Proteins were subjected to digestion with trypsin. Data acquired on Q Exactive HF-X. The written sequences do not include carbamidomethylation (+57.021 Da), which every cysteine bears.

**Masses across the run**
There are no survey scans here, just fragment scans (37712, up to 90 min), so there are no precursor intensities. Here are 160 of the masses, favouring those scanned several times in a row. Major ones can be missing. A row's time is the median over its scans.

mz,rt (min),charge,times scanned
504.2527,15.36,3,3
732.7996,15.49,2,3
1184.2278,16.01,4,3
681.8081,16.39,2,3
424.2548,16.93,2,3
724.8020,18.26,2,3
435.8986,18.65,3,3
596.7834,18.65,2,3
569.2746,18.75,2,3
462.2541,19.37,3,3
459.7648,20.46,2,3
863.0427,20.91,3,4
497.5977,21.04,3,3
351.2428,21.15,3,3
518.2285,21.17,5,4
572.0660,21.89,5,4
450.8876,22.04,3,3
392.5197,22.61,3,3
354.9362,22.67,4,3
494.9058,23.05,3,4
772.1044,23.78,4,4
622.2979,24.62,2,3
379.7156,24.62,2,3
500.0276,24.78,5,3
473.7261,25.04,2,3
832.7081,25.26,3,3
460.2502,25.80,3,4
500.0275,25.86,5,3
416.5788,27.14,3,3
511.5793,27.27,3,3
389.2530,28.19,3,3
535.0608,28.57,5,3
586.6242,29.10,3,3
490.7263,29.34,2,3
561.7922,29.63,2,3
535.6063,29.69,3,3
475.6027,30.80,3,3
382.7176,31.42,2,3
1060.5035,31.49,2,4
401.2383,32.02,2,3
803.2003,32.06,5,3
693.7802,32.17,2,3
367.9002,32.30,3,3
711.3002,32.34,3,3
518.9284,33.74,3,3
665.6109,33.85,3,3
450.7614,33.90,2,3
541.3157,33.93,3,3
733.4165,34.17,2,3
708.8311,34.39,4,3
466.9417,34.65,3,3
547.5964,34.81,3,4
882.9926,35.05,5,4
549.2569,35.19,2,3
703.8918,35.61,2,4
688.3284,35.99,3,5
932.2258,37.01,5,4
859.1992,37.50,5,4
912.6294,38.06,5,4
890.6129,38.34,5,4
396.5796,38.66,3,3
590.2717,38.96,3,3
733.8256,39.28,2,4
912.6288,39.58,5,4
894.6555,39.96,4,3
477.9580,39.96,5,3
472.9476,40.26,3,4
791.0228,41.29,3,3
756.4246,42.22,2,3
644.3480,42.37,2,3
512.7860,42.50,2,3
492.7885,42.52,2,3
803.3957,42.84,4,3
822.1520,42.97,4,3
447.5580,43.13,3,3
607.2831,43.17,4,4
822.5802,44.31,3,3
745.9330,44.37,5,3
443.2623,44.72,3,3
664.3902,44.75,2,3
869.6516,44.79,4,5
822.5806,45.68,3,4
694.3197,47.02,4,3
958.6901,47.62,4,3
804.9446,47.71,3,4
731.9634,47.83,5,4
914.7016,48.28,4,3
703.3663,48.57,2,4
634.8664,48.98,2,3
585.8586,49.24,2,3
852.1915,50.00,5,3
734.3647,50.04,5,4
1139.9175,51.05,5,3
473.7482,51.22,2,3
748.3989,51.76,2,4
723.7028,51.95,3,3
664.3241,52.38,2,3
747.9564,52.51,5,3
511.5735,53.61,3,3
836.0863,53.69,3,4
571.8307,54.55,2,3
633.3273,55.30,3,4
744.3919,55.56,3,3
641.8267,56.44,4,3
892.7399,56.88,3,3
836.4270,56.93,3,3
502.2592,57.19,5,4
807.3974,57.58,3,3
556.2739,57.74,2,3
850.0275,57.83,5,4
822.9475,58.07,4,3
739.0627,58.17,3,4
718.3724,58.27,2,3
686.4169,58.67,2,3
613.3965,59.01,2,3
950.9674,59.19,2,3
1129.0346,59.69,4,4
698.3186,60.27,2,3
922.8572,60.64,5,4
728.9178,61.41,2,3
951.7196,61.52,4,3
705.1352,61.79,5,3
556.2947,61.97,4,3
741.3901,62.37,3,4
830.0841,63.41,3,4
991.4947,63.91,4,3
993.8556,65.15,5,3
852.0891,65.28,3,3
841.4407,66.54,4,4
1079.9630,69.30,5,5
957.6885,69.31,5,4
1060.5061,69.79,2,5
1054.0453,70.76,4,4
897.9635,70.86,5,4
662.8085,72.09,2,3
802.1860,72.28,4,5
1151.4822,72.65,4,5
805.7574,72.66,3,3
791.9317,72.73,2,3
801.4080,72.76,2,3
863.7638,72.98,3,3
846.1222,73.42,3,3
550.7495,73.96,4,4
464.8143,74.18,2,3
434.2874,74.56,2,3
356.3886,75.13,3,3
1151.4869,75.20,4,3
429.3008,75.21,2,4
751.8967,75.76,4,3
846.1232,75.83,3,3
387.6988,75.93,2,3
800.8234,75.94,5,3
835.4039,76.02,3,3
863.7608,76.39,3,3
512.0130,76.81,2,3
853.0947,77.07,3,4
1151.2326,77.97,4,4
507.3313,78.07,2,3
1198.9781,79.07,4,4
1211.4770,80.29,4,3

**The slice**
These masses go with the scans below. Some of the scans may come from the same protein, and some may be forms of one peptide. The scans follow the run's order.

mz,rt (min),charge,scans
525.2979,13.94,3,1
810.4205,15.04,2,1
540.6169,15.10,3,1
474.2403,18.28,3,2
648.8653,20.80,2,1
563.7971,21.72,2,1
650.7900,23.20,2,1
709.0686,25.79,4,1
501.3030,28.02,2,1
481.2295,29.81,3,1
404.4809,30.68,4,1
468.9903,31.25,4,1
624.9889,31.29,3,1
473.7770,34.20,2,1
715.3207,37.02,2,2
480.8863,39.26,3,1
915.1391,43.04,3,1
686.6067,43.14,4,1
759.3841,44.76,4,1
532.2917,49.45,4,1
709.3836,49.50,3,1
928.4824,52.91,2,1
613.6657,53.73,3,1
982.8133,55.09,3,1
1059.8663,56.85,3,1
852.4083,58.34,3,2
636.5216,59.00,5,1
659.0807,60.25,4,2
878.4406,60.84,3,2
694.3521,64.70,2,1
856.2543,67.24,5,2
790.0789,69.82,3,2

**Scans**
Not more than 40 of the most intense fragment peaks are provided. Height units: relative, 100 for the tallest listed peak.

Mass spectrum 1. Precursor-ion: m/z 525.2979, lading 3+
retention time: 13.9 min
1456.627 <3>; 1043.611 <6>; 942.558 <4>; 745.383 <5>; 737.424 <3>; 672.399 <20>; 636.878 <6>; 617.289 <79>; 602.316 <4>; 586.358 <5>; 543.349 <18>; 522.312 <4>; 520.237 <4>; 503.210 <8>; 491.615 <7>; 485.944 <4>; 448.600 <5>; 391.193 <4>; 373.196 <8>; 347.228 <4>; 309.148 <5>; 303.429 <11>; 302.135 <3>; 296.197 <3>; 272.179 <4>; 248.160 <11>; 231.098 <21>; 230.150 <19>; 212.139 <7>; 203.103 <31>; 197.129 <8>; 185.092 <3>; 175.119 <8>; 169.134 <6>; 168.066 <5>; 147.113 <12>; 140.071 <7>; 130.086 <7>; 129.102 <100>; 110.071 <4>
Annotation: 147.113 -> y1, 248.160 -> y2, 347.228 -> y3, 543.349 -> y5, 272.179 -> y5 2+, 942.558 -> y9, 1043.611 -> y10, 522.312 -> y10 2+, 586.358 -> y11 2+, 636.878 -> y12 2+, 672.399 -> y13 2+, 448.600 -> y13 3+, 491.615 -> y14 3+, 231.098 -> b2, 302.135 -> b3, 129.102 -> y1-H2O, 130.086 -> y1-NH3, 230.150 -> y2-H2O, 203.103 -> a2, 296.197 -> internal PVV
Leading candidate: TEATKTEAAKPVVTK, probability 99%

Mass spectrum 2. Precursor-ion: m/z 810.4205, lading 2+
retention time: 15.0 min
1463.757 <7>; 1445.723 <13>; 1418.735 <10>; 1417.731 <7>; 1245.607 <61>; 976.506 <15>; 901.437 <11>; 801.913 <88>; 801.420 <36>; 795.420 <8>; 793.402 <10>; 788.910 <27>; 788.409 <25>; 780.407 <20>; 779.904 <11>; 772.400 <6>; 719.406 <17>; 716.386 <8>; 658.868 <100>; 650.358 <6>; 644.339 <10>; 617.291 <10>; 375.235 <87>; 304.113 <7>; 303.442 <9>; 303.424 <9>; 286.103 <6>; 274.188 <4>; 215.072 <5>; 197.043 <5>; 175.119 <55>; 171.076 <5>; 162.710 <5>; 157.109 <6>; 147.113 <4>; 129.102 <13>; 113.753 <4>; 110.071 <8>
Annotation: 175.119 -> y1, 274.188 -> y2, 375.235 -> y3, 719.406 -> y6, 976.506 -> y8, 658.868 -> y11 2+, 716.386 -> y12 2+, 304.113 -> b3, 644.339 -> b6, 772.400 -> b7, 901.437 -> b8, 1245.607 -> b11, 1445.723 -> b13, 157.109 -> y1-H2O, 650.358 -> y11-NH3 2+, 171.076 -> b2-H2O, 286.103 -> b3-H2O, 1417.731 -> a13, 801.420 -> precursor-H2O 2+, 801.913 -> precursor-NH3 2+, 1418.735 -> a13 isotope
Leading candidate: STDALRQEKTDTVR, probability 99%

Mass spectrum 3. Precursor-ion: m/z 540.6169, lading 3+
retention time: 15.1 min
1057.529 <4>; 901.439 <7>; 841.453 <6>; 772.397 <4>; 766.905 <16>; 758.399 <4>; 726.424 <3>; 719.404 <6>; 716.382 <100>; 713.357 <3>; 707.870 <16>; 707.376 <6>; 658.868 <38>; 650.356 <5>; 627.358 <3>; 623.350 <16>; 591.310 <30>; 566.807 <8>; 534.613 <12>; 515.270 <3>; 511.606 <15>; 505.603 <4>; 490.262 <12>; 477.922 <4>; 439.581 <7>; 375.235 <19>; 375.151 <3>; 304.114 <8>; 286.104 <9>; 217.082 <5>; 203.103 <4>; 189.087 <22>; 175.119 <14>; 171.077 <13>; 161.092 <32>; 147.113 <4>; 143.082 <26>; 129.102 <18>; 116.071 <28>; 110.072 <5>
The same neutral mass as scan 2, at another charge and at about the same time. The peaks in common include scan 2's b3, b7, b8, y1, y3, y6, y11 2+ and y12 2+.
Annotation: 175.119 -> y1, 375.235 -> y3, 490.262 -> y4, 591.310 -> y5, 719.404 -> y6, 566.807 -> y9 2+, 623.350 -> y10 2+, 658.868 -> y11 2+, 439.581 -> y11 3+, 716.382 -> y12 2+, 477.922 -> y12 3+, 766.905 -> y13 2+, 511.606 -> y13 3+, 189.087 -> b2, 304.114 -> b3, 375.151 -> b4, 772.397 -> b7, 901.439 -> b8, 515.270 -> b9 2+, 650.356 -> y11-NH3 2+, 707.376 -> y12-H2O 2+, 707.870 -> y12-NH3 2+, 758.399 -> y13-NH3 2+, 171.077 -> b2-H2O, 286.104 -> b3-H2O, 161.092 -> a2, 534.613 -> precursor-H2O 3+, 217.082 -> internal TD
Leading candidate: STDALRQEKTDTVR, probability 99%

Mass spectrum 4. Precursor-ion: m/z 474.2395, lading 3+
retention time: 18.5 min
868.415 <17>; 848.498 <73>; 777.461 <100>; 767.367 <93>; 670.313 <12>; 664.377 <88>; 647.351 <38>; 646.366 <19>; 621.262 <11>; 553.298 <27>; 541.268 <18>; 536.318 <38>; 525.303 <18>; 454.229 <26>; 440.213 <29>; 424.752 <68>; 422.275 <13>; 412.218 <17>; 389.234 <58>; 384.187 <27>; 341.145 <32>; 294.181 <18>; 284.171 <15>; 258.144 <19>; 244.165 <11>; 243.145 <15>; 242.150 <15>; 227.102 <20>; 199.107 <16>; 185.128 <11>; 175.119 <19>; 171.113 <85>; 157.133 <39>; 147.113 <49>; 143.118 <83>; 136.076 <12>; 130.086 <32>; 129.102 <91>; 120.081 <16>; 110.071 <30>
Annotation: 147.113 -> y1, 284.171 -> y2, 541.268 -> y4, 670.313 -> y5, 767.367 -> y6, 384.187 -> y6 2+, 868.415 -> y7, 454.229 -> b4, 553.298 -> b5, 129.102 -> y1-H2O, 130.086 -> y1-NH3, 525.303 -> a5, 341.145 -> internal PEN, 412.218 -> internal NVTP, 440.213 -> internal PENV, 621.262 -> internal PEEQH, 110.071 -> imm(H)
Leading candidate: LPENVTPEEQHK, probability 99%
Probably mixed in: VAIQNKFK (2+, m/z 474.29): 171.113 -> b2, 294.181 -> y2, 422.275 -> y3, 536.318 -> y4, 664.377 -> y5, 777.461 -> y6, 848.498 -> y7

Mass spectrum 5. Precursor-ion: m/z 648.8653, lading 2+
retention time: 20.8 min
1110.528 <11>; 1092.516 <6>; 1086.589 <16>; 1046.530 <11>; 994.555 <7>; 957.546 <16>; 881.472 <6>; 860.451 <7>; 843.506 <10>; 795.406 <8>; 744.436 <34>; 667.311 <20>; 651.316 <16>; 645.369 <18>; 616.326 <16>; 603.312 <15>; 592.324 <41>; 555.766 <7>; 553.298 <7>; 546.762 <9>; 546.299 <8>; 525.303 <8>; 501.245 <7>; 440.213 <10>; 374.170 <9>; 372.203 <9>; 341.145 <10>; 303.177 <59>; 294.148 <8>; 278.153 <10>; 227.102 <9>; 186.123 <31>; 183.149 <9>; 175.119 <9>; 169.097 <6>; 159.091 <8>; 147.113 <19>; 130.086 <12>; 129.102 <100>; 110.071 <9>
Annotation: 175.119 -> y1, 303.177 -> y2, 546.299 -> y4, 645.369 -> y5, 744.436 -> y6, 843.506 -> y7, 957.546 -> y8, 1086.589 -> y9, 592.324 -> y10 2+, 553.298 -> b5, 994.555 -> b9, 183.149 -> a2, 525.303 -> a5, 341.145 -> internal PEN, 440.213 -> internal PENV
Leading candidate: LPENVVVKDQR, probability 99%

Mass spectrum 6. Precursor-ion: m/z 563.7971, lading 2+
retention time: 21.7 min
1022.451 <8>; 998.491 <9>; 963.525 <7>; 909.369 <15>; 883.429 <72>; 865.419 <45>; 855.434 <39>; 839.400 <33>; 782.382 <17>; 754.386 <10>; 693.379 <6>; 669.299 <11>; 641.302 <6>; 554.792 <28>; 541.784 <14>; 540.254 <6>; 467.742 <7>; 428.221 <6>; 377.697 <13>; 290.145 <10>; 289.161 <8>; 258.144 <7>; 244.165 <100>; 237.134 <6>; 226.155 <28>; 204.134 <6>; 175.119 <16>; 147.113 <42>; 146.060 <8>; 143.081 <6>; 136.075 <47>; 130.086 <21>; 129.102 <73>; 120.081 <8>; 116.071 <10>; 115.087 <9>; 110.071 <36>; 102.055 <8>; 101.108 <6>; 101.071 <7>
Annotation: 147.113 -> y1, 244.165 -> y2, 963.525 -> y8, 540.254 -> b4, 669.299 -> b5, 782.382 -> b6, 883.429 -> b7, 129.102 -> y1-H2O, 130.086 -> y1-NH3, 226.155 -> y2-H2O, 865.419 -> b7-H2O, 641.302 -> a5, 754.386 -> a6, 855.434 -> a7, 554.792 -> precursor-H2O 2+, 101.108 -> imm(K), 102.055 -> imm(E), 136.075 -> imm(Y)
Leading candidate: YGYRELTPK, probability 99%

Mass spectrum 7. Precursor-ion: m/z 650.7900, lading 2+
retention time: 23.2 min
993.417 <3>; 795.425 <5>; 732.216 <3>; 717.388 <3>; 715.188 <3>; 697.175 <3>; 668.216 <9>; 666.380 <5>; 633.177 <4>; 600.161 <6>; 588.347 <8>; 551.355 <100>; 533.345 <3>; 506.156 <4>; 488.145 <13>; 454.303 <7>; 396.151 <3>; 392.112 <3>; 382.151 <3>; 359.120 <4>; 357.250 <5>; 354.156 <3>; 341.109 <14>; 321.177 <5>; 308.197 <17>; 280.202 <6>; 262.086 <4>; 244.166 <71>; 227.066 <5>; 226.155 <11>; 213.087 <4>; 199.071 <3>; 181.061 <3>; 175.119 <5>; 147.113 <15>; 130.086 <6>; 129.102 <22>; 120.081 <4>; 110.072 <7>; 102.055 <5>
Annotation: 147.113 -> y1, 244.166 -> y2, 357.250 -> y3, 454.303 -> y4, 551.355 -> y5, 666.380 -> y6, 795.425 -> y7, 359.120 -> b3, 506.156 -> b4, 129.102 -> y1-H2O, 130.086 -> y1-NH3, 226.155 -> y2-H2O, 227.066 -> b2-H2O, 341.109 -> b3-H2O, 488.145 -> b4-H2O, 732.216 -> b6-H2O, 993.417 -> b9-CH4SO, 102.055 -> a1, 213.087 -> internal DP, 262.086 -> internal NM(ox), 308.197 -> internal PPL, 392.112 -> internal M(ox)ED
Leading candidate: EDNM(ox)EDPPLPK, probability 99%

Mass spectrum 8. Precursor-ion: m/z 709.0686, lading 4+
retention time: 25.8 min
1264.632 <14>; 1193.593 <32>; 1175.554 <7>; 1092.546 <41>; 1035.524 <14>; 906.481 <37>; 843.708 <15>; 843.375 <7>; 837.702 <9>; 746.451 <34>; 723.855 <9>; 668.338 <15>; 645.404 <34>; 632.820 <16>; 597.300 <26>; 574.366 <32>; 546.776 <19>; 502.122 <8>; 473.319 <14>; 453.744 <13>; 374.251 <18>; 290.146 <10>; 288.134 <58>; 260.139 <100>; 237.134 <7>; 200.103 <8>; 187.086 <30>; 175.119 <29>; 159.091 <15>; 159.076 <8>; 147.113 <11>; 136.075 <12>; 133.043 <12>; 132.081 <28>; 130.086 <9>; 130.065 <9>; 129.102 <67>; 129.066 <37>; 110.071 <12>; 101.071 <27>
Annotation: 175.119 -> y1, 374.251 -> y3, 473.319 -> y4, 574.366 -> y5, 645.404 -> y6, 746.451 -> y7, 906.481 -> y8, 453.744 -> y8 2+, 1035.524 -> y9, 1092.546 -> y10, 546.776 -> y10 2+, 1193.593 -> y11, 597.300 -> y11 2+, 1264.632 -> y12, 632.820 -> y12 2+, 668.338 -> y13 2+, 288.134 -> b2, 723.855 -> y14-NH3 2+, 260.139 -> a2, 159.076 -> internal SA, 200.103 -> internal AQ, 101.071 -> imm(Q), 133.043 -> imm(C(cam)), 136.075 -> imm(Y), 159.091 -> imm(W)
Leading candidate: TWQDCDYKDSAQAATGECTATVAKR, probability 99%

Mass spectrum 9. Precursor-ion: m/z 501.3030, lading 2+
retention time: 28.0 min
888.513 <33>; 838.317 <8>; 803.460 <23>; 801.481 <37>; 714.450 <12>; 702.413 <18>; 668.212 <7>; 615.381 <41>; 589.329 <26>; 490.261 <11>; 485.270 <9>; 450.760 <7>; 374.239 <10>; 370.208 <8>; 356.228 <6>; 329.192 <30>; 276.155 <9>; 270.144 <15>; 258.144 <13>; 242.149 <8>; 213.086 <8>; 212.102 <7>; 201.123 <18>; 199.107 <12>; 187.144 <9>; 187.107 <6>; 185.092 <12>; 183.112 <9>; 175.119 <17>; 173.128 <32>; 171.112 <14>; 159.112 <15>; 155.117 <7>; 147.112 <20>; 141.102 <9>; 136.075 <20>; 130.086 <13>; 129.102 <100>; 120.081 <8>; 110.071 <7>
Annotation: 147.112 -> y1, 374.239 -> y3, 615.381 -> y5, 714.450 -> y6, 801.481 -> y7, 888.513 -> y8, 201.123 -> b2, 129.102 -> y1-H2O, 130.086 -> y1-NH3, 356.228 -> y3-H2O, 485.270 -> y4-NH3, 183.112 -> b2-H2O, 270.144 -> b3-H2O, 173.128 -> a2, 370.208 -> internal LQQ
Leading candidate: LSSVLQQVK, probability 99%

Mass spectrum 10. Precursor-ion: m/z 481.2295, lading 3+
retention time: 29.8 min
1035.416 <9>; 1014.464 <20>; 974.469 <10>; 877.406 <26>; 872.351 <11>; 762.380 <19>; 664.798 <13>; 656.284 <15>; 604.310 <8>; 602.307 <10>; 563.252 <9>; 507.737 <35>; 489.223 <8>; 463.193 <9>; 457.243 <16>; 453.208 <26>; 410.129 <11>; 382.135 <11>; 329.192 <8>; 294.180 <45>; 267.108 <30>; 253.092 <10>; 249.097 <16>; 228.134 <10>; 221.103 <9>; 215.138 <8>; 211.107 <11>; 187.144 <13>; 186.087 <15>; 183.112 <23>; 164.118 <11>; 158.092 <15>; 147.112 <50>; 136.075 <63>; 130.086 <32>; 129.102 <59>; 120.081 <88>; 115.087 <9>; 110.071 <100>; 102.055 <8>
Annotation: 147.112 -> y1, 294.180 -> y2, 457.243 -> y3, 604.310 -> y4, 762.380 -> y6, 877.406 -> y7, 1014.464 -> y8, 507.737 -> y8 2+, 664.798 -> y11 2+, 228.134 -> b2, 129.102 -> y1-H2O, 130.086 -> y1-NH3, 563.252 -> y9-H2O 2+, 656.284 -> y11-NH3 2+, 211.107 -> b2-NH3, 158.092 -> internal NA-CO, 186.087 -> internal NA, 249.097 -> internal EH-H2O, 253.092 -> internal HD, 267.108 -> internal EH, 382.135 -> internal EHD, 102.055 -> imm(E), 110.071 -> imm(H), 120.081 -> imm(F), 136.075 -> imm(Y)
Leading candidate: LNAEHDGTFYFK, probability 99%

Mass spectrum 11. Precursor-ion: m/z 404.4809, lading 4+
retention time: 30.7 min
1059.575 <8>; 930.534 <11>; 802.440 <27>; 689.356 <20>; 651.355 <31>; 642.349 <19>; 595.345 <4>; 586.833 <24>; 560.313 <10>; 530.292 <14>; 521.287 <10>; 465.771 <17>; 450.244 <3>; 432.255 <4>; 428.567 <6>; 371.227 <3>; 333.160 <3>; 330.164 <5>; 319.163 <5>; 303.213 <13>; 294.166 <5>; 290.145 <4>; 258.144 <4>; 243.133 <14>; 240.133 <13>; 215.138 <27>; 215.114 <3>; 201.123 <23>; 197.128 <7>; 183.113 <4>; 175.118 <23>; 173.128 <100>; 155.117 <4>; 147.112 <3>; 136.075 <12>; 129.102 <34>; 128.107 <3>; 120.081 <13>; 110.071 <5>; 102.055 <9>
Annotation: 175.118 -> y1, 303.213 -> y2, 432.255 -> y3, 560.313 -> y4, 689.356 -> y5, 802.440 -> y6, 930.534 -> y7, 465.771 -> y7 2+, 1059.575 -> y8, 530.292 -> y8 2+, 586.833 -> y9 2+, 651.355 -> y10 2+, 201.123 -> b2, 521.287 -> y8-H2O 2+, 642.349 -> y10-H2O 2+, 183.113 -> b2-H2O, 173.128 -> a2, 215.138 -> internal LE-CO, 240.133 -> internal EK-H2O, 243.133 -> internal LE, 258.144 -> internal EK, 330.164 -> internal SLE, 371.227 -> internal IEK, 102.055 -> imm(E)
Leading candidate: LSLEIEKLEQEKR, probability 99%

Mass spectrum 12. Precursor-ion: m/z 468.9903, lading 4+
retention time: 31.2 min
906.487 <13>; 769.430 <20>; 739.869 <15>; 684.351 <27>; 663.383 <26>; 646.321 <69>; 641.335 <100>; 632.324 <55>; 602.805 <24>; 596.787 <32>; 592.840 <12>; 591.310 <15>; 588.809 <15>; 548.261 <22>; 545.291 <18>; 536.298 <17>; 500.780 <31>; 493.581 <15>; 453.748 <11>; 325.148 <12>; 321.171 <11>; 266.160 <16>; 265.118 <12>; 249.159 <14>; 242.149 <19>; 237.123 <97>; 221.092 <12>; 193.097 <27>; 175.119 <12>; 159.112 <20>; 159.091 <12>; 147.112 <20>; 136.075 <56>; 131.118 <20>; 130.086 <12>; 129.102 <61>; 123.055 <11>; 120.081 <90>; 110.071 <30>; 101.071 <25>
Annotation: 175.119 -> y1, 641.335 -> y6, 321.171 -> y6 2+, 769.430 -> y7, 906.487 -> y8, 453.748 -> y8 2+, 591.310 -> y10 2+, 684.351 -> y11 2+, 265.118 -> b2, 739.869 -> y12-NH3 2+, 237.123 -> a2, 242.149 -> internal LQ, 266.160 -> internal HK, 101.071 -> imm(Q), 110.071 -> imm(H), 120.081 -> imm(F), 136.075 -> imm(Y), 159.091 -> imm(W)
Leading candidate: TYLQWFQHKPGQSPR, probability 99%

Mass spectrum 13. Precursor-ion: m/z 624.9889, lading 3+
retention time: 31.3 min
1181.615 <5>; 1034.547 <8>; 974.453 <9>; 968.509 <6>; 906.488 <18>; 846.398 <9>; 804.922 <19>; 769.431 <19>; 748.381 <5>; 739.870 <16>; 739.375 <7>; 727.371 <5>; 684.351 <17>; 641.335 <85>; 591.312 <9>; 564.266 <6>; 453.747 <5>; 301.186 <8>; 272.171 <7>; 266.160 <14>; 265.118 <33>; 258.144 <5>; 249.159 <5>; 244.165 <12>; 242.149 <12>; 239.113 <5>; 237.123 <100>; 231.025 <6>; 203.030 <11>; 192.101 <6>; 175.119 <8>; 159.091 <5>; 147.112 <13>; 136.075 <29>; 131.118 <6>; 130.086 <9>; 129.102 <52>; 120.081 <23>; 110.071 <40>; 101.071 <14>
The same neutral mass as scan 12, at another charge and at about the same time. Recurring here: that scan's b2, y1, y6, y7, y8, y8 2+, y10 2+ and y11 2+.
Annotation: 175.119 -> y1, 272.171 -> y2, 641.335 -> y6, 769.431 -> y7, 906.488 -> y8, 453.747 -> y8 2+, 1034.547 -> y9, 1181.615 -> y10, 591.312 -> y10 2+, 684.351 -> y11 2+, 748.381 -> y12 2+, 804.922 -> y13 2+, 265.118 -> b2, 739.375 -> y12-H2O 2+, 739.870 -> y12-NH3 2+, 237.123 -> a2, 242.149 -> internal LQ, 266.160 -> internal HK, 101.071 -> imm(Q), 110.071 -> imm(H), 120.081 -> imm(F), 136.075 -> imm(Y), 159.091 -> imm(W)
Leading candidate: TYLQWFQHKPGQSPR, probability 99%

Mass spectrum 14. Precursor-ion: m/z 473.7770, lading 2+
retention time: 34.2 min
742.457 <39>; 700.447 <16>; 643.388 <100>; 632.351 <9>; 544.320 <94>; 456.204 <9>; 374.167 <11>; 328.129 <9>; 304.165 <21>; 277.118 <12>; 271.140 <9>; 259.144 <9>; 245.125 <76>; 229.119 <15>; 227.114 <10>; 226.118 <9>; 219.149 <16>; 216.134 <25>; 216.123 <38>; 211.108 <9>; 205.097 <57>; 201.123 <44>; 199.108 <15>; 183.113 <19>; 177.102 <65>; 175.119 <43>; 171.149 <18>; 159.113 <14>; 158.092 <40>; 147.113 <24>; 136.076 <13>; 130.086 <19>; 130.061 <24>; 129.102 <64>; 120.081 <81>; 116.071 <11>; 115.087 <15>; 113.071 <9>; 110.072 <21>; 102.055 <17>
Annotation: 175.119 -> y1, 544.320 -> y5, 643.388 -> y6, 742.457 -> y7, 205.097 -> b2, 304.165 -> b3, 158.092 -> y1-NH3, 177.102 -> a2, 271.140 -> internal VGN, 120.081 -> imm(F)
Leading candidate: GFVVGNVVR, probability 98%

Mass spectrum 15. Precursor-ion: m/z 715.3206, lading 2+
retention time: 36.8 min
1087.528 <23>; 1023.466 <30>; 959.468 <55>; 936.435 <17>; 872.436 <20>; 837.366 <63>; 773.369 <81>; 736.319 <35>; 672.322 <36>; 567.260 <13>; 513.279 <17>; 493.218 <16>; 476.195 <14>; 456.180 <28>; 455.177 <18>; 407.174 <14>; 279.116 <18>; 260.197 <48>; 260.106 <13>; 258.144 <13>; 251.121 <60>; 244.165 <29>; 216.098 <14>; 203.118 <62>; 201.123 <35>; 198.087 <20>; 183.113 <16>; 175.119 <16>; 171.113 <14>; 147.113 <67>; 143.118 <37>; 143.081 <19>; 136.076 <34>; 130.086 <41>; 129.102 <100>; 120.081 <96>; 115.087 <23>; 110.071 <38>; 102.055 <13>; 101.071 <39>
Annotation: 175.119 -> y1, 493.218 -> y4, 736.319 -> y6, 837.366 -> y7, 936.435 -> y8, 1023.466 -> y9, 279.116 -> b2, 407.174 -> b3, 672.322 -> y6-CH4SO, 773.369 -> y7-CH4SO, 872.436 -> y8-CH4SO, 959.468 -> y9-CH4SO, 1087.528 -> y10-CH4SO, 567.260 -> y10-H2O 2+, 476.195 -> b4-H2O, 251.121 -> a2, 258.144 -> internal VTG, 101.071 -> imm(Q), 120.081 -> imm(F)
Leading candidate: FMQSVTGWNM(ox)GR, probability 99%

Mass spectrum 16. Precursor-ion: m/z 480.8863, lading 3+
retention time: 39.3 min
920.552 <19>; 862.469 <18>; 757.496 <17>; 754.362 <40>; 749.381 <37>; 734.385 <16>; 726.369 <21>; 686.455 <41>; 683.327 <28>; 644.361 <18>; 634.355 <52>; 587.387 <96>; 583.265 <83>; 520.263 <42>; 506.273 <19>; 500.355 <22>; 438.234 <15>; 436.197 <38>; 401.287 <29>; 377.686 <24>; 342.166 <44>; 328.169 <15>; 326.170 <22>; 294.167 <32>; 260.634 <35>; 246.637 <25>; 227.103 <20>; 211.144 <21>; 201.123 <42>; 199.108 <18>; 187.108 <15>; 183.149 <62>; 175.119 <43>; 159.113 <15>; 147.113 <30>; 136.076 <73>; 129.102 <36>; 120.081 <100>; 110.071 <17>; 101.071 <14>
Annotation: 175.119 -> y1, 436.197 -> y3, 583.265 -> y4, 201.123 -> a2, 101.071 -> imm(Q), 120.081 -> imm(F)
Leading candidate: DLQEDTGVFTCR, probability 90%
Probably mixed in: RHPEYAVSVLLR (3+, m/z 480.61): 294.167 -> b2, 401.287 -> y3, 500.355 -> y4, 520.263 -> b4, 587.387 -> y5, 683.327 -> b5, 686.455 -> y6, 754.362 -> b6, 757.496 -> y7, 920.552 -> y8

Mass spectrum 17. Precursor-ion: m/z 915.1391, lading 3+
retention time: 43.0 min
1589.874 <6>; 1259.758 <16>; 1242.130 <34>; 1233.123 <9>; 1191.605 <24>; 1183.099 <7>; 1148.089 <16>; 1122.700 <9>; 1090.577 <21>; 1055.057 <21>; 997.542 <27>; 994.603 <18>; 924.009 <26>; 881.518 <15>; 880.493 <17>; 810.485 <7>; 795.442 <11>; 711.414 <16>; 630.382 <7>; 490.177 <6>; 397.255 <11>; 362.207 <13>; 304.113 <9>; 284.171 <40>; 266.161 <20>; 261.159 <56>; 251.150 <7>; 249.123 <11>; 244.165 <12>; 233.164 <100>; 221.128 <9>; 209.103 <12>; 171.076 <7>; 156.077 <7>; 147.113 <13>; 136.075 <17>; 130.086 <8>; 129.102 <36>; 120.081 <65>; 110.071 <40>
Annotation: 147.113 -> y1, 284.171 -> y2, 397.255 -> y3, 711.414 -> y6, 810.485 -> y7, 881.518 -> y8, 994.603 -> y9, 1122.700 -> y10, 1259.758 -> y11, 630.382 -> y11 2+, 1589.874 -> y14, 795.442 -> y14 2+, 880.493 -> y16 2+, 924.009 -> y17 2+, 997.542 -> y18 2+, 1055.057 -> y19 2+, 1090.577 -> y20 2+, 1148.089 -> y21 2+, 1191.605 -> y22 2+, 1242.130 -> y23 2+, 261.159 -> b2, 362.207 -> b3, 129.102 -> y1-H2O, 130.086 -> y1-NH3, 266.161 -> y2-H2O, 1183.099 -> y22-NH3 2+, 1233.123 -> y23-H2O 2+, 233.164 -> a2, 221.128 -> internal FT-CO, 249.123 -> internal FT, 251.150 -> internal IH, 304.113 -> internal TSD, 110.071 -> imm(H), 120.081 -> imm(F)
Leading candidate: IFTSDADFSGITNDHKLAVSQVIHK, probability 99%

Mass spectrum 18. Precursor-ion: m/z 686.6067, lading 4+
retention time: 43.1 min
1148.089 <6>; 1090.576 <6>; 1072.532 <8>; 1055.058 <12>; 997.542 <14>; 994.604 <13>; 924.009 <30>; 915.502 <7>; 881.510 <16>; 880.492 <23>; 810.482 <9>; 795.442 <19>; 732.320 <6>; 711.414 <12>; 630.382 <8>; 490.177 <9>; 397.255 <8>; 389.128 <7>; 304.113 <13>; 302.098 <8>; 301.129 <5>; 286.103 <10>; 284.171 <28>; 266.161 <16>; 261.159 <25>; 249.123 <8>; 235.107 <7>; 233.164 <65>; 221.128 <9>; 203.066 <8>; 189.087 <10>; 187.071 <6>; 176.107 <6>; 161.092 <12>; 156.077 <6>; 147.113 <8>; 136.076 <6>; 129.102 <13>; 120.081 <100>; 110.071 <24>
Same neutral mass as scan 17, at another charge and at about the same time. The peaks in common include scan 17's y11 2+, y14 2+, y16 2+, y17 2+, y18 2+, y19 2+, y20 2+ and y21 2+.
Annotation: 147.113 -> y1, 284.171 -> y2, 397.255 -> y3, 711.414 -> y6, 810.482 -> y7, 994.604 -> y9, 630.382 -> y11 2+, 795.442 -> y14 2+, 880.492 -> y16 2+, 924.009 -> y17 2+, 997.542 -> y18 2+, 1055.058 -> y19 2+, 1090.576 -> y20 2+, 1148.089 -> y21 2+, 261.159 -> b2, 129.102 -> y1-H2O, 266.161 -> y2-H2O, 915.502 -> y17-NH3 2+, 732.320 -> b7-H2O, 233.164 -> a2, 161.092 -> internal TS-CO, 187.071 -> internal DA, 189.087 -> internal TS, 203.066 -> internal SD, 221.128 -> internal FT-CO, 235.107 -> internal FS, 249.123 -> internal FT, 286.103 -> internal TSD-H2O, 302.098 -> internal DAD, 304.113 -> internal TSD, 389.128 -> internal SDAD, 110.071 -> imm(H), 120.081 -> imm(F)
Leading candidate: IFTSDADFSGITNDHKLAVSQVIHK, probability 99%

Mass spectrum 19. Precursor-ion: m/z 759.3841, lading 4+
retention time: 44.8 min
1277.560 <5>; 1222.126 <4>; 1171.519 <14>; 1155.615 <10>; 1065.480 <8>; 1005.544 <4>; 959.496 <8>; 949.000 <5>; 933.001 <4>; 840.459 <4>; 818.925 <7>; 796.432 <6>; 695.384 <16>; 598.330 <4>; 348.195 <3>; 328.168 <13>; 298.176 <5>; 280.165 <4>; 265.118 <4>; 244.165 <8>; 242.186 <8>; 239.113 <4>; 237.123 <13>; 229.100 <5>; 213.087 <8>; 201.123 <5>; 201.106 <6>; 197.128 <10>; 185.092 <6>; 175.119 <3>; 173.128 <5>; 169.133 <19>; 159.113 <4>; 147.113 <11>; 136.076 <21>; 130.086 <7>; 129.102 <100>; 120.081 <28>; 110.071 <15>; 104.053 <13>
Annotation: 147.113 -> y1, 598.330 -> y5, 695.384 -> y6, 348.195 -> y6 2+, 796.432 -> y7, 959.496 -> y8, 1155.615 -> y10, 818.925 -> y14 2+, 949.000 -> y16 2+, 1005.544 -> y17 2+, 1222.126 -> y21 2+, 229.100 -> b2, 328.168 -> b3, 129.102 -> y1-H2O, 130.086 -> y1-NH3, 201.106 -> a2, 169.133 -> internal PV-CO, 173.128 -> internal VT-CO, 197.128 -> internal PV, 201.123 -> internal VT, 237.123 -> internal TY-CO, 239.113 -> internal HT, 265.118 -> internal TY, 280.165 -> internal PVT-H2O, 298.176 -> internal PVT, 104.053 -> imm(M), 110.071 -> imm(H), 120.081 -> imm(F), 136.076 -> imm(Y)
Leading candidate: MPVTYDNGFLFIHTDKPVYTPHQSVK, probability 90%

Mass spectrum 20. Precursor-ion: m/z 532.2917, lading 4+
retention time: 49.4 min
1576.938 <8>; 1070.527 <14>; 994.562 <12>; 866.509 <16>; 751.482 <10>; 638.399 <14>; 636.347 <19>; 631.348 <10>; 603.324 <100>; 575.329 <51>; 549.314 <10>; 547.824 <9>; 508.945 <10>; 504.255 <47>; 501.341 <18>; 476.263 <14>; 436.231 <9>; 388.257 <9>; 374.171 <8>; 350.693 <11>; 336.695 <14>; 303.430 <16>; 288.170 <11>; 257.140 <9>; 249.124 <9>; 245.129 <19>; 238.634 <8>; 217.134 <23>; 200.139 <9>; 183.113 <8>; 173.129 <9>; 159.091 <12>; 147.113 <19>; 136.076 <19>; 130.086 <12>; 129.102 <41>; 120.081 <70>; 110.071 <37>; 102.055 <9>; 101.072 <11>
Annotation: 147.113 -> y1, 388.257 -> y3, 501.341 -> y4, 638.399 -> y5, 751.482 -> y6, 866.509 -> y7, 994.562 -> y8, 476.263 -> y12 3+, 504.255 -> b4, 603.324 -> b5, 350.693 -> b6 2+, 129.102 -> y1-H2O, 130.086 -> y1-NH3, 631.348 -> y11-H2O 2+, 575.329 -> a5, 217.134 -> internal PF-CO, 245.129 -> internal PF, 374.171 -> internal PFE, 101.072 -> imm(Q), 102.055 -> imm(E), 110.071 -> imm(H), 120.081 -> imm(F)
Leading candidate: FREAVPFEGVQDLHIQIK, probability 99%
Probably mixed in: NLYHSEAFSINFR (3+, m/z 533.26): 436.231 -> y3, 549.314 -> y4, 636.347 -> y5, 1070.527 -> y9

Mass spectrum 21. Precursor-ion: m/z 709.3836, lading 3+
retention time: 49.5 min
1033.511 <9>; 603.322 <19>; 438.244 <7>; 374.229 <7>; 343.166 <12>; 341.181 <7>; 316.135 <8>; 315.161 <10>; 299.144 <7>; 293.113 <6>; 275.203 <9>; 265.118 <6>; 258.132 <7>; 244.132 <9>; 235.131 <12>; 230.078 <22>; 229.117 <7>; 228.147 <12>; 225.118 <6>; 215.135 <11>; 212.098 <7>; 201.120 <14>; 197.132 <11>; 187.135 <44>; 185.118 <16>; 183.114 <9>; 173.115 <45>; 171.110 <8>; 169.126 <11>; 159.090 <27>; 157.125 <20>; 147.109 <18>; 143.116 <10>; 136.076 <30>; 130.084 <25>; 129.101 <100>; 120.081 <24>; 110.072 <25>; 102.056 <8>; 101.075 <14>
Annotation: 603.322 -> b5, 1033.511 -> b9, 129.101 -> y1-H2O, 102.056 -> imm(E), 110.072 -> imm(H), 120.081 -> imm(F)
Leading candidate: FREAVPFEGVQDLHIQIK, probability 60%

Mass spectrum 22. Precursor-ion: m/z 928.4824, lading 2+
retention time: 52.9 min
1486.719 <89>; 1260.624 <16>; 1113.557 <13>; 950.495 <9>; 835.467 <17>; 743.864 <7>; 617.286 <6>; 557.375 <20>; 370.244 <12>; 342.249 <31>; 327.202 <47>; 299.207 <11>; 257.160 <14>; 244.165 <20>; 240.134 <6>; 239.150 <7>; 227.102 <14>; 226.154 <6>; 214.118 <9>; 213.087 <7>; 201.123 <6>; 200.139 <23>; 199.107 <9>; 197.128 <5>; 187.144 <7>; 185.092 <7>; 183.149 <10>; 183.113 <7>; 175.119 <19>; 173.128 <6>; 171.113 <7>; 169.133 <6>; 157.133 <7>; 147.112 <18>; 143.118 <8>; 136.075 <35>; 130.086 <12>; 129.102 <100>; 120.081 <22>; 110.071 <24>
Annotation: 175.119 -> y1, 557.375 -> y5, 835.467 -> y7, 950.495 -> y8, 1113.557 -> y9, 1260.624 -> y10, 1486.719 -> y12, 743.864 -> y12 2+, 200.139 -> b2, 257.160 -> b3, 370.244 -> b4, 183.113 -> b2-NH3, 239.150 -> b3-H2O, 240.134 -> b3-NH3, 342.249 -> a4, 143.118 -> internal GI-CO, 171.113 -> internal GI, 199.107 -> internal PE-CO, 227.102 -> internal PE, 299.207 -> internal KGI, 120.081 -> imm(F), 136.075 -> imm(Y)
Leading candidate: AKGIPEFYDYDVALVR, probability 99%

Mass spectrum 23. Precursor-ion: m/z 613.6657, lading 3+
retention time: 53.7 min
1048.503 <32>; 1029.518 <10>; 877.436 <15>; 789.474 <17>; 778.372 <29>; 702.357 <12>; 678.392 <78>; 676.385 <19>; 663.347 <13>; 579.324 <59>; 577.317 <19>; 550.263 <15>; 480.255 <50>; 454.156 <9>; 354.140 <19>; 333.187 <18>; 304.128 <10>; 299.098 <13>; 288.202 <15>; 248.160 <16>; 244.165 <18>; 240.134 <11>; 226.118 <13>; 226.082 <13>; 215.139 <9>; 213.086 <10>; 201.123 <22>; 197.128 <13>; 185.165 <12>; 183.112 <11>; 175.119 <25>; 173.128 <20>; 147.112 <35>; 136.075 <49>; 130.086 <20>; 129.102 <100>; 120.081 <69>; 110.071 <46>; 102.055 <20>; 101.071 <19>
Annotation: 175.119 -> y1, 333.187 -> y3, 480.255 -> y4, 579.324 -> y5, 678.392 -> y6, 354.140 -> b3, 550.263 -> b5, 663.347 -> b6, 778.372 -> b7, 877.436 -> b8, 1048.503 -> b10, 197.128 -> internal PV, 102.055 -> imm(E), 110.071 -> imm(H), 120.081 -> imm(F)
Leading candidate: SEHPVIDVNGIVVFGTR, probability 99%

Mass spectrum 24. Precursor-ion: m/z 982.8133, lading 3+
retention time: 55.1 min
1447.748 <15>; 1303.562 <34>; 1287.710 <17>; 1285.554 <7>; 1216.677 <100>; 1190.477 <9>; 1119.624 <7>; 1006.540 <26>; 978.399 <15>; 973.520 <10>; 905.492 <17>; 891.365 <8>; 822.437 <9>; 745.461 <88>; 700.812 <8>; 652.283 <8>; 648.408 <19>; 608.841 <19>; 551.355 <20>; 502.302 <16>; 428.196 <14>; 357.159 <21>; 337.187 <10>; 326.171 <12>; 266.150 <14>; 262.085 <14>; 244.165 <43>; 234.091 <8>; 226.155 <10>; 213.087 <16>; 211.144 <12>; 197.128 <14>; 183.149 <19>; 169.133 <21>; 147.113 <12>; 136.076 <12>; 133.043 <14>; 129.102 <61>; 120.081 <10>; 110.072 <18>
Annotation: 147.113 -> y1, 244.165 -> y2, 551.355 -> y5, 648.408 -> y6, 745.461 -> y7, 905.492 -> y8, 1006.540 -> y9, 1119.624 -> y10, 1216.677 -> y11, 608.841 -> y11 2+, 1287.710 -> y12, 1447.748 -> y13, 822.437 -> y15 2+, 262.085 -> b2, 891.365 -> b7, 978.399 -> b8, 1190.477 -> b10, 1303.562 -> b11, 652.283 -> b11 2+, 700.812 -> b12 2+, 129.102 -> y1-H2O, 226.155 -> y2-H2O, 1285.554 -> b11-H2O, 133.043 -> a1, 234.091 -> a2, 169.133 -> internal PV-CO, 183.149 -> internal LP-CO, 197.128 -> internal PV, 211.144 -> internal LP, 213.087 -> internal PD, 326.171 -> internal PDL, 357.159 -> internal PVC, 428.196 -> internal PVCA, 502.302 -> internal PPPPI
Leading candidate: CTEEGKWSPDLPVCAPITCPPPPIPK, probability 99%

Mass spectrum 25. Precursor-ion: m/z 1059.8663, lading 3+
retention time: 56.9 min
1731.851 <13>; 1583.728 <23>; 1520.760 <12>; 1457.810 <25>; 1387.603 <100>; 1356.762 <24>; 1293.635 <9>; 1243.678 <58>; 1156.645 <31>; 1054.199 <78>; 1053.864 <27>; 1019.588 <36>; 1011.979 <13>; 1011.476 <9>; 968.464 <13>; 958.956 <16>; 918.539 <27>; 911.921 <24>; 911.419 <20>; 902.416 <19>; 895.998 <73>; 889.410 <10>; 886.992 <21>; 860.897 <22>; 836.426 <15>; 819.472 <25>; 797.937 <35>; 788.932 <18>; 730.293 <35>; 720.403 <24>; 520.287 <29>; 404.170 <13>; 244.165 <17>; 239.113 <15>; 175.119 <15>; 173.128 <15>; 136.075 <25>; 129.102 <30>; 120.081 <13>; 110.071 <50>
Annotation: 175.119 -> y1, 520.287 -> y4, 720.403 -> y6, 819.472 -> y7, 918.539 -> y8, 1019.588 -> y9, 1156.645 -> y10, 1243.678 -> y11, 1356.762 -> y12, 1457.810 -> y13, 797.937 -> y14 2+, 895.998 -> y16 2+, 404.170 -> b3, 730.293 -> b6, 1387.603 -> b12, 1583.728 -> b14, 860.897 -> b15 2+, 911.419 -> b16 2+, 1011.476 -> b18 2+, 788.932 -> y14-H2O 2+, 886.992 -> y16-H2O 2+, 902.416 -> b16-H2O 2+, 958.956 -> b17-H2O 2+, 1053.864 -> precursor-H2O 3+, 1054.199 -> precursor-NH3 3+, 239.113 -> internal HT, 110.071 -> imm(H), 120.081 -> imm(F), 911.921 -> b16 2+ isotope, 1011.979 -> b18 2+ isotope
Leading candidate: SCRPNDVACVLDPVHTISHTVVSLPTFR, probability 99%

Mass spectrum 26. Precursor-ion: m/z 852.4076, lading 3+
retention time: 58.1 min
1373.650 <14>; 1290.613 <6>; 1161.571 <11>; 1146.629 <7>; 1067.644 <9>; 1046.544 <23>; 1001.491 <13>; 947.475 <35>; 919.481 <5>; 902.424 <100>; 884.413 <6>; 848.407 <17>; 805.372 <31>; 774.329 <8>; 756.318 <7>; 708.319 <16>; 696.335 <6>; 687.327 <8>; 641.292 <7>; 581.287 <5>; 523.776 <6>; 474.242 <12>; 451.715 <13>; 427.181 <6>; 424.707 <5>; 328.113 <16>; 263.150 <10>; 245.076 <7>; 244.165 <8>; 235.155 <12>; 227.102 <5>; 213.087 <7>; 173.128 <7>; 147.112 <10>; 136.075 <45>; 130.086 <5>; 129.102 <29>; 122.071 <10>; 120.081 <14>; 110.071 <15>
Annotation: 147.112 -> y1, 708.319 -> y6, 805.372 -> y7, 902.424 -> y8, 451.715 -> y8 2+, 1001.491 -> y9, 848.407 -> b7, 424.707 -> b7 2+, 947.475 -> b8, 474.242 -> b8 2+, 1046.544 -> b9, 523.776 -> b9 2+, 1161.571 -> b10, 581.287 -> b10 2+, 1290.613 -> b11, 696.335 -> b12 2+, 129.102 -> y1-H2O, 130.086 -> y1-NH3, 884.413 -> y8-H2O, 1373.650 -> b12-H2O, 687.327 -> b12-H2O 2+, 919.481 -> a8, 245.076 -> internal DE, 641.292 -> internal PPPFSD, 120.081 -> imm(F), 136.075 -> imm(Y)
Leading candidate: RPCFSSLVVDETYVPPPFSDDK, probability 99%

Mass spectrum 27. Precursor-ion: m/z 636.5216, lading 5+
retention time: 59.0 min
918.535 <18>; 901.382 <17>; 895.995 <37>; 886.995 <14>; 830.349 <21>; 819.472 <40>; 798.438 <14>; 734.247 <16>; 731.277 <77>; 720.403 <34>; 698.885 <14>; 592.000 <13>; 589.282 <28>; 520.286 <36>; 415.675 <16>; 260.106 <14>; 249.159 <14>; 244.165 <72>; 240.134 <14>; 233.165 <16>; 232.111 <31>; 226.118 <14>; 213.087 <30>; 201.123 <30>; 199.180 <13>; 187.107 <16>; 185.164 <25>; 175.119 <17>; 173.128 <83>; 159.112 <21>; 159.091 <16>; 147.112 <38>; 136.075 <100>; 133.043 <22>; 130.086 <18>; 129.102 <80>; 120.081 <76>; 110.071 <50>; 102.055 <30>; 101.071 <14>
Against scan 25, the neutral mass is about 0.99 Da heavier. Shared peaks include that scan's y1, y4, y6, y7, y8 and y16 2+. Shifted by that mass: scan 25's b6 to 731.277.
Annotation: 175.119 -> y1, 520.286 -> y4, 720.403 -> y6, 819.472 -> y7, 918.535 -> y8, 895.995 -> y16 2+, 731.277 -> b6, 830.349 -> b7, 415.675 -> b7 2+, 901.382 -> b8, 886.995 -> y16-H2O 2+, 110.071 -> imm(H), 120.081 -> imm(F), 133.043 -> imm(C(cam))
Leading candidate: SCRPN(deam)DVACVLDPVHTISHTVVSLPTFR, probability 85%

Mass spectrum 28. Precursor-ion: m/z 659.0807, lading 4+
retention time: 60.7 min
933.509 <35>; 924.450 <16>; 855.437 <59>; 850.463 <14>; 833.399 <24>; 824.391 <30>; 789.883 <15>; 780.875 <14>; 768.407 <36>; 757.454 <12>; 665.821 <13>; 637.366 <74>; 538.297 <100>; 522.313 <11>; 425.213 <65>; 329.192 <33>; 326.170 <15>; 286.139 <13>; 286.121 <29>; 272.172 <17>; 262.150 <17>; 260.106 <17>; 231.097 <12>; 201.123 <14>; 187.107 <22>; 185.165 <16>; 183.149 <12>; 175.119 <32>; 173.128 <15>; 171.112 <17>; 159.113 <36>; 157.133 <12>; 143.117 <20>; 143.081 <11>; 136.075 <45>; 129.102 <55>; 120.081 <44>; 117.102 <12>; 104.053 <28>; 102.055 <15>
Annotation: 175.119 -> y1, 262.150 -> y2, 425.213 -> y3, 538.297 -> y4, 637.366 -> y5, 768.407 -> y6, 855.437 -> y7, 260.106 -> b2, 665.821 -> b12 2+, 789.883 -> b14 2+, 833.399 -> b15 2+, 780.875 -> b14-H2O 2+, 824.391 -> b15-H2O 2+, 924.450 -> b17-H2O 2+, 143.117 -> internal LG-CO, 171.112 -> internal LG, 173.128 -> internal SL-CO, 201.123 -> internal SL, 104.053 -> imm(M), 120.081 -> imm(F), 136.075 -> imm(Y)
Leading candidate: VCKDLASLGRDDFTSLSMVLYSR, probability 99%

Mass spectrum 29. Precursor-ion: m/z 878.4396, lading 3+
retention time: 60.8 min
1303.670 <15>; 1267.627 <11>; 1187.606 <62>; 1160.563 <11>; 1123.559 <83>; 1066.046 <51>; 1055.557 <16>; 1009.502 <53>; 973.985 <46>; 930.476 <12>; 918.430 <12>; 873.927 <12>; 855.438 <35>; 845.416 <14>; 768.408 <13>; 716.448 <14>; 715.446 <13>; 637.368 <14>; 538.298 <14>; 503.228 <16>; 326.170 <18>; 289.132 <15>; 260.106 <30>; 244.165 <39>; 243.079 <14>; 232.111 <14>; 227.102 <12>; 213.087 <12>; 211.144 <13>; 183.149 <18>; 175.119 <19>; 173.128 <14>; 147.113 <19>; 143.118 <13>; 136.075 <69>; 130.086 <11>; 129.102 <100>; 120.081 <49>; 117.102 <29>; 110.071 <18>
The same neutral mass as scan 28, at another charge and at about the same time. Recurring here: that scan's b2, y1, y4, y5, y6 and y7.
Annotation: 175.119 -> y1, 538.298 -> y4, 637.368 -> y5, 768.408 -> y6, 855.438 -> y7, 1055.557 -> y9, 1303.670 -> y11, 845.416 -> y14 2+, 873.927 -> y15 2+, 930.476 -> y16 2+, 973.985 -> y17 2+, 1009.502 -> y18 2+, 1066.046 -> y19 2+, 1123.559 -> y20 2+, 1187.606 -> y21 2+, 1267.627 -> y22 2+, 260.106 -> b2, 503.228 -> b4, 232.111 -> a2, 289.132 -> internal CK, 120.081 -> imm(F), 136.075 -> imm(Y)
Leading candidate: VCKDLASLGRDDFTSLSMVLYSR, probability 99%

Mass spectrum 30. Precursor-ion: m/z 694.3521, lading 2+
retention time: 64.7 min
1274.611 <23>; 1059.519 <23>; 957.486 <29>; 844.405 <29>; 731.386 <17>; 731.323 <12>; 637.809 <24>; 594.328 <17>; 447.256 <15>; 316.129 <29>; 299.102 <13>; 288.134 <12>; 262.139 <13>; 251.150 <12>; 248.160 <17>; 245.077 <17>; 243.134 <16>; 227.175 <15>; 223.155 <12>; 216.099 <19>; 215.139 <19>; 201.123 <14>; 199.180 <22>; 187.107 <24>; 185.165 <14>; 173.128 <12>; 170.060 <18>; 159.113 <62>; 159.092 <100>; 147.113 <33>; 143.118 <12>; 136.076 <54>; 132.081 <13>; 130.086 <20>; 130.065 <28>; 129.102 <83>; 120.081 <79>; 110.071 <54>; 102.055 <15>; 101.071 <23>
Annotation: 147.113 -> y1, 262.139 -> y2, 447.256 -> y4, 594.328 -> y5, 731.386 -> y6, 1059.519 -> y9, 1274.611 -> y11, 637.809 -> y11 2+, 201.123 -> b2, 129.102 -> y1-H2O, 130.086 -> y1-NH3, 173.128 -> a2, 101.071 -> imm(Q), 102.055 -> imm(E), 110.071 -> imm(H), 120.081 -> imm(F)
Leading candidate: LSQAQEHFGKDK, probability 99%

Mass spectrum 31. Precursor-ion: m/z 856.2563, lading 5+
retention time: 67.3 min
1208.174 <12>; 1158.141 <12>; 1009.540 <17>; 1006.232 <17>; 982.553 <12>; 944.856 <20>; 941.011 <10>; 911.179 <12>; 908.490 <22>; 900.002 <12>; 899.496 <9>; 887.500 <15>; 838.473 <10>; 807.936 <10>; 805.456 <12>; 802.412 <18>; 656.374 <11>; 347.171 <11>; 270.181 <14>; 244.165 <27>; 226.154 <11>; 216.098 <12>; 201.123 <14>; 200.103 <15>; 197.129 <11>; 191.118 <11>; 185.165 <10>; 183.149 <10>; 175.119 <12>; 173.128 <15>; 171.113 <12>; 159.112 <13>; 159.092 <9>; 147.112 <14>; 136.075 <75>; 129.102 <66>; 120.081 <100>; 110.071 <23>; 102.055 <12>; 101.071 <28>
Annotation: 175.119 -> y1, 941.011 -> y16 2+, 1009.540 -> y17 2+, 1158.141 -> y20 2+, 805.456 -> y21 3+, 838.473 -> y22 3+, 887.500 -> y23 3+, 911.179 -> y24 3+, 944.856 -> y25 3+, 982.553 -> y26 3+, 1006.232 -> y27 3+, 270.181 -> internal GLV, 101.071 -> imm(Q), 102.055 -> imm(E), 110.071 -> imm(H), 120.081 -> imm(F)
Leading candidate: SMQGGLVGSDETVALTAFVVIALHHGLAVFPEKNSEQLRR, probability 90%

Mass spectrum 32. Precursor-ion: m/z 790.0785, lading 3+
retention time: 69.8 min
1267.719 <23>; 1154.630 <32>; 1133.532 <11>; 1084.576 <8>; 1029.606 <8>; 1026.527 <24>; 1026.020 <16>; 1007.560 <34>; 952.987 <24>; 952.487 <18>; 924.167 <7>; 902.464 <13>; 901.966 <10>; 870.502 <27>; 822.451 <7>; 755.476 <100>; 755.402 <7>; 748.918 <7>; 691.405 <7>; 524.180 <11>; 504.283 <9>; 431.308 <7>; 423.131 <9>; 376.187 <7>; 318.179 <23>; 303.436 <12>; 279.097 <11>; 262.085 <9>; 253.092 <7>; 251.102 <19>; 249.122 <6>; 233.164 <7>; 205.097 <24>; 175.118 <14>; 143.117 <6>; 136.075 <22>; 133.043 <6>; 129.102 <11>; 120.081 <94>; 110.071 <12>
Annotation: 175.118 -> y1, 755.476 -> y7, 870.502 -> y8, 1007.560 -> y9, 504.283 -> y9 2+, 1154.630 -> y10, 1267.719 -> y11, 901.966 -> y15 2+, 952.487 -> y16 2+, 1026.020 -> y17 2+, 205.097 -> b2, 318.179 -> b3, 249.122 -> internal FT, 253.092 -> internal HD, 262.085 -> internal TC, 376.187 -> internal FDI, 423.131 -> internal CFD, 524.180 -> internal TCFD, 110.071 -> imm(H), 120.081 -> imm(F), 133.043 -> imm(C(cam)), 902.464 -> y15 2+ isotope, 952.987 -> y16 2+ isotope, 1026.527 -> y17 2+ isotope
Leading candidate: FGIFTCFDILFHDPAVTLVR, probability 99%

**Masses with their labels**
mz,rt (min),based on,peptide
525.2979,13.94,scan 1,TEATKTEAAKPVVTK
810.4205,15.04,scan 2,STDALRQEKTDTVR
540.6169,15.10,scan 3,STDALRQEKTDTVR
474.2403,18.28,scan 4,LPENVTPEEQHK
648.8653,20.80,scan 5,LPENVVVKDQR
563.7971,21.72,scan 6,YGYRELTPK
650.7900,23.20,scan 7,EDNM(ox)EDPPLPK
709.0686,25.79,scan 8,TWQDCDYKDSAQAATGECTATVAKR
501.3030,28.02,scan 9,LSSVLQQVK
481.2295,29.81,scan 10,LNAEHDGTFYFK
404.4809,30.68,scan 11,LSLEIEKLEQEKR
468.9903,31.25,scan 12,TYLQWFQHKPGQSPR
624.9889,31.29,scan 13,TYLQWFQHKPGQSPR
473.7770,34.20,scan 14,GFVVGNVVR
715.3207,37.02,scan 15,FMQSVTGWNM(ox)GR
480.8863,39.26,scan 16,DLQEDTGVFTCR
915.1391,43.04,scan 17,IFTSDADFSGITNDHKLAVSQVIHK
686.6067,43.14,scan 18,IFTSDADFSGITNDHKLAVSQVIHK
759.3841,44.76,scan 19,MPVTYDNGFLFIHTDKPVYTPHQSVK
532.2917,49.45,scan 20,FREAVPFEGVQDLHIQIK
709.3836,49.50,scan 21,FREAVPFEGVQDLHIQIK (uncertain)
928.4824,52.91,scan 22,AKGIPEFYDYDVALVR
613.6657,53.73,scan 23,SEHPVIDVNGIVVFGTR
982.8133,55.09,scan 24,CTEEGKWSPDLPVCAPITCPPPPIPK
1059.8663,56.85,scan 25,SCRPNDVACVLDPVHTISHTVVSLPTFR
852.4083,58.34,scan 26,RPCFSSLVVDETYVPPPFSDDK
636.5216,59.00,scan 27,SCRPN(deam)DVACVLDPVHTISHTVVSLPTFR
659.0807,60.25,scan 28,VCKDLASLGRDDFTSLSMVLYSR
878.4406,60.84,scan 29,VCKDLASLGRDDFTSLSMVLYSR
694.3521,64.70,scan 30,LSQAQEHFGKDK
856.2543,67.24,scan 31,SMQGGLVGSDETVALTAFVVIALHHGLAVFPEKNSEQLRR
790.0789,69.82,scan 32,FGIFTCFDILFHDPAVTLVR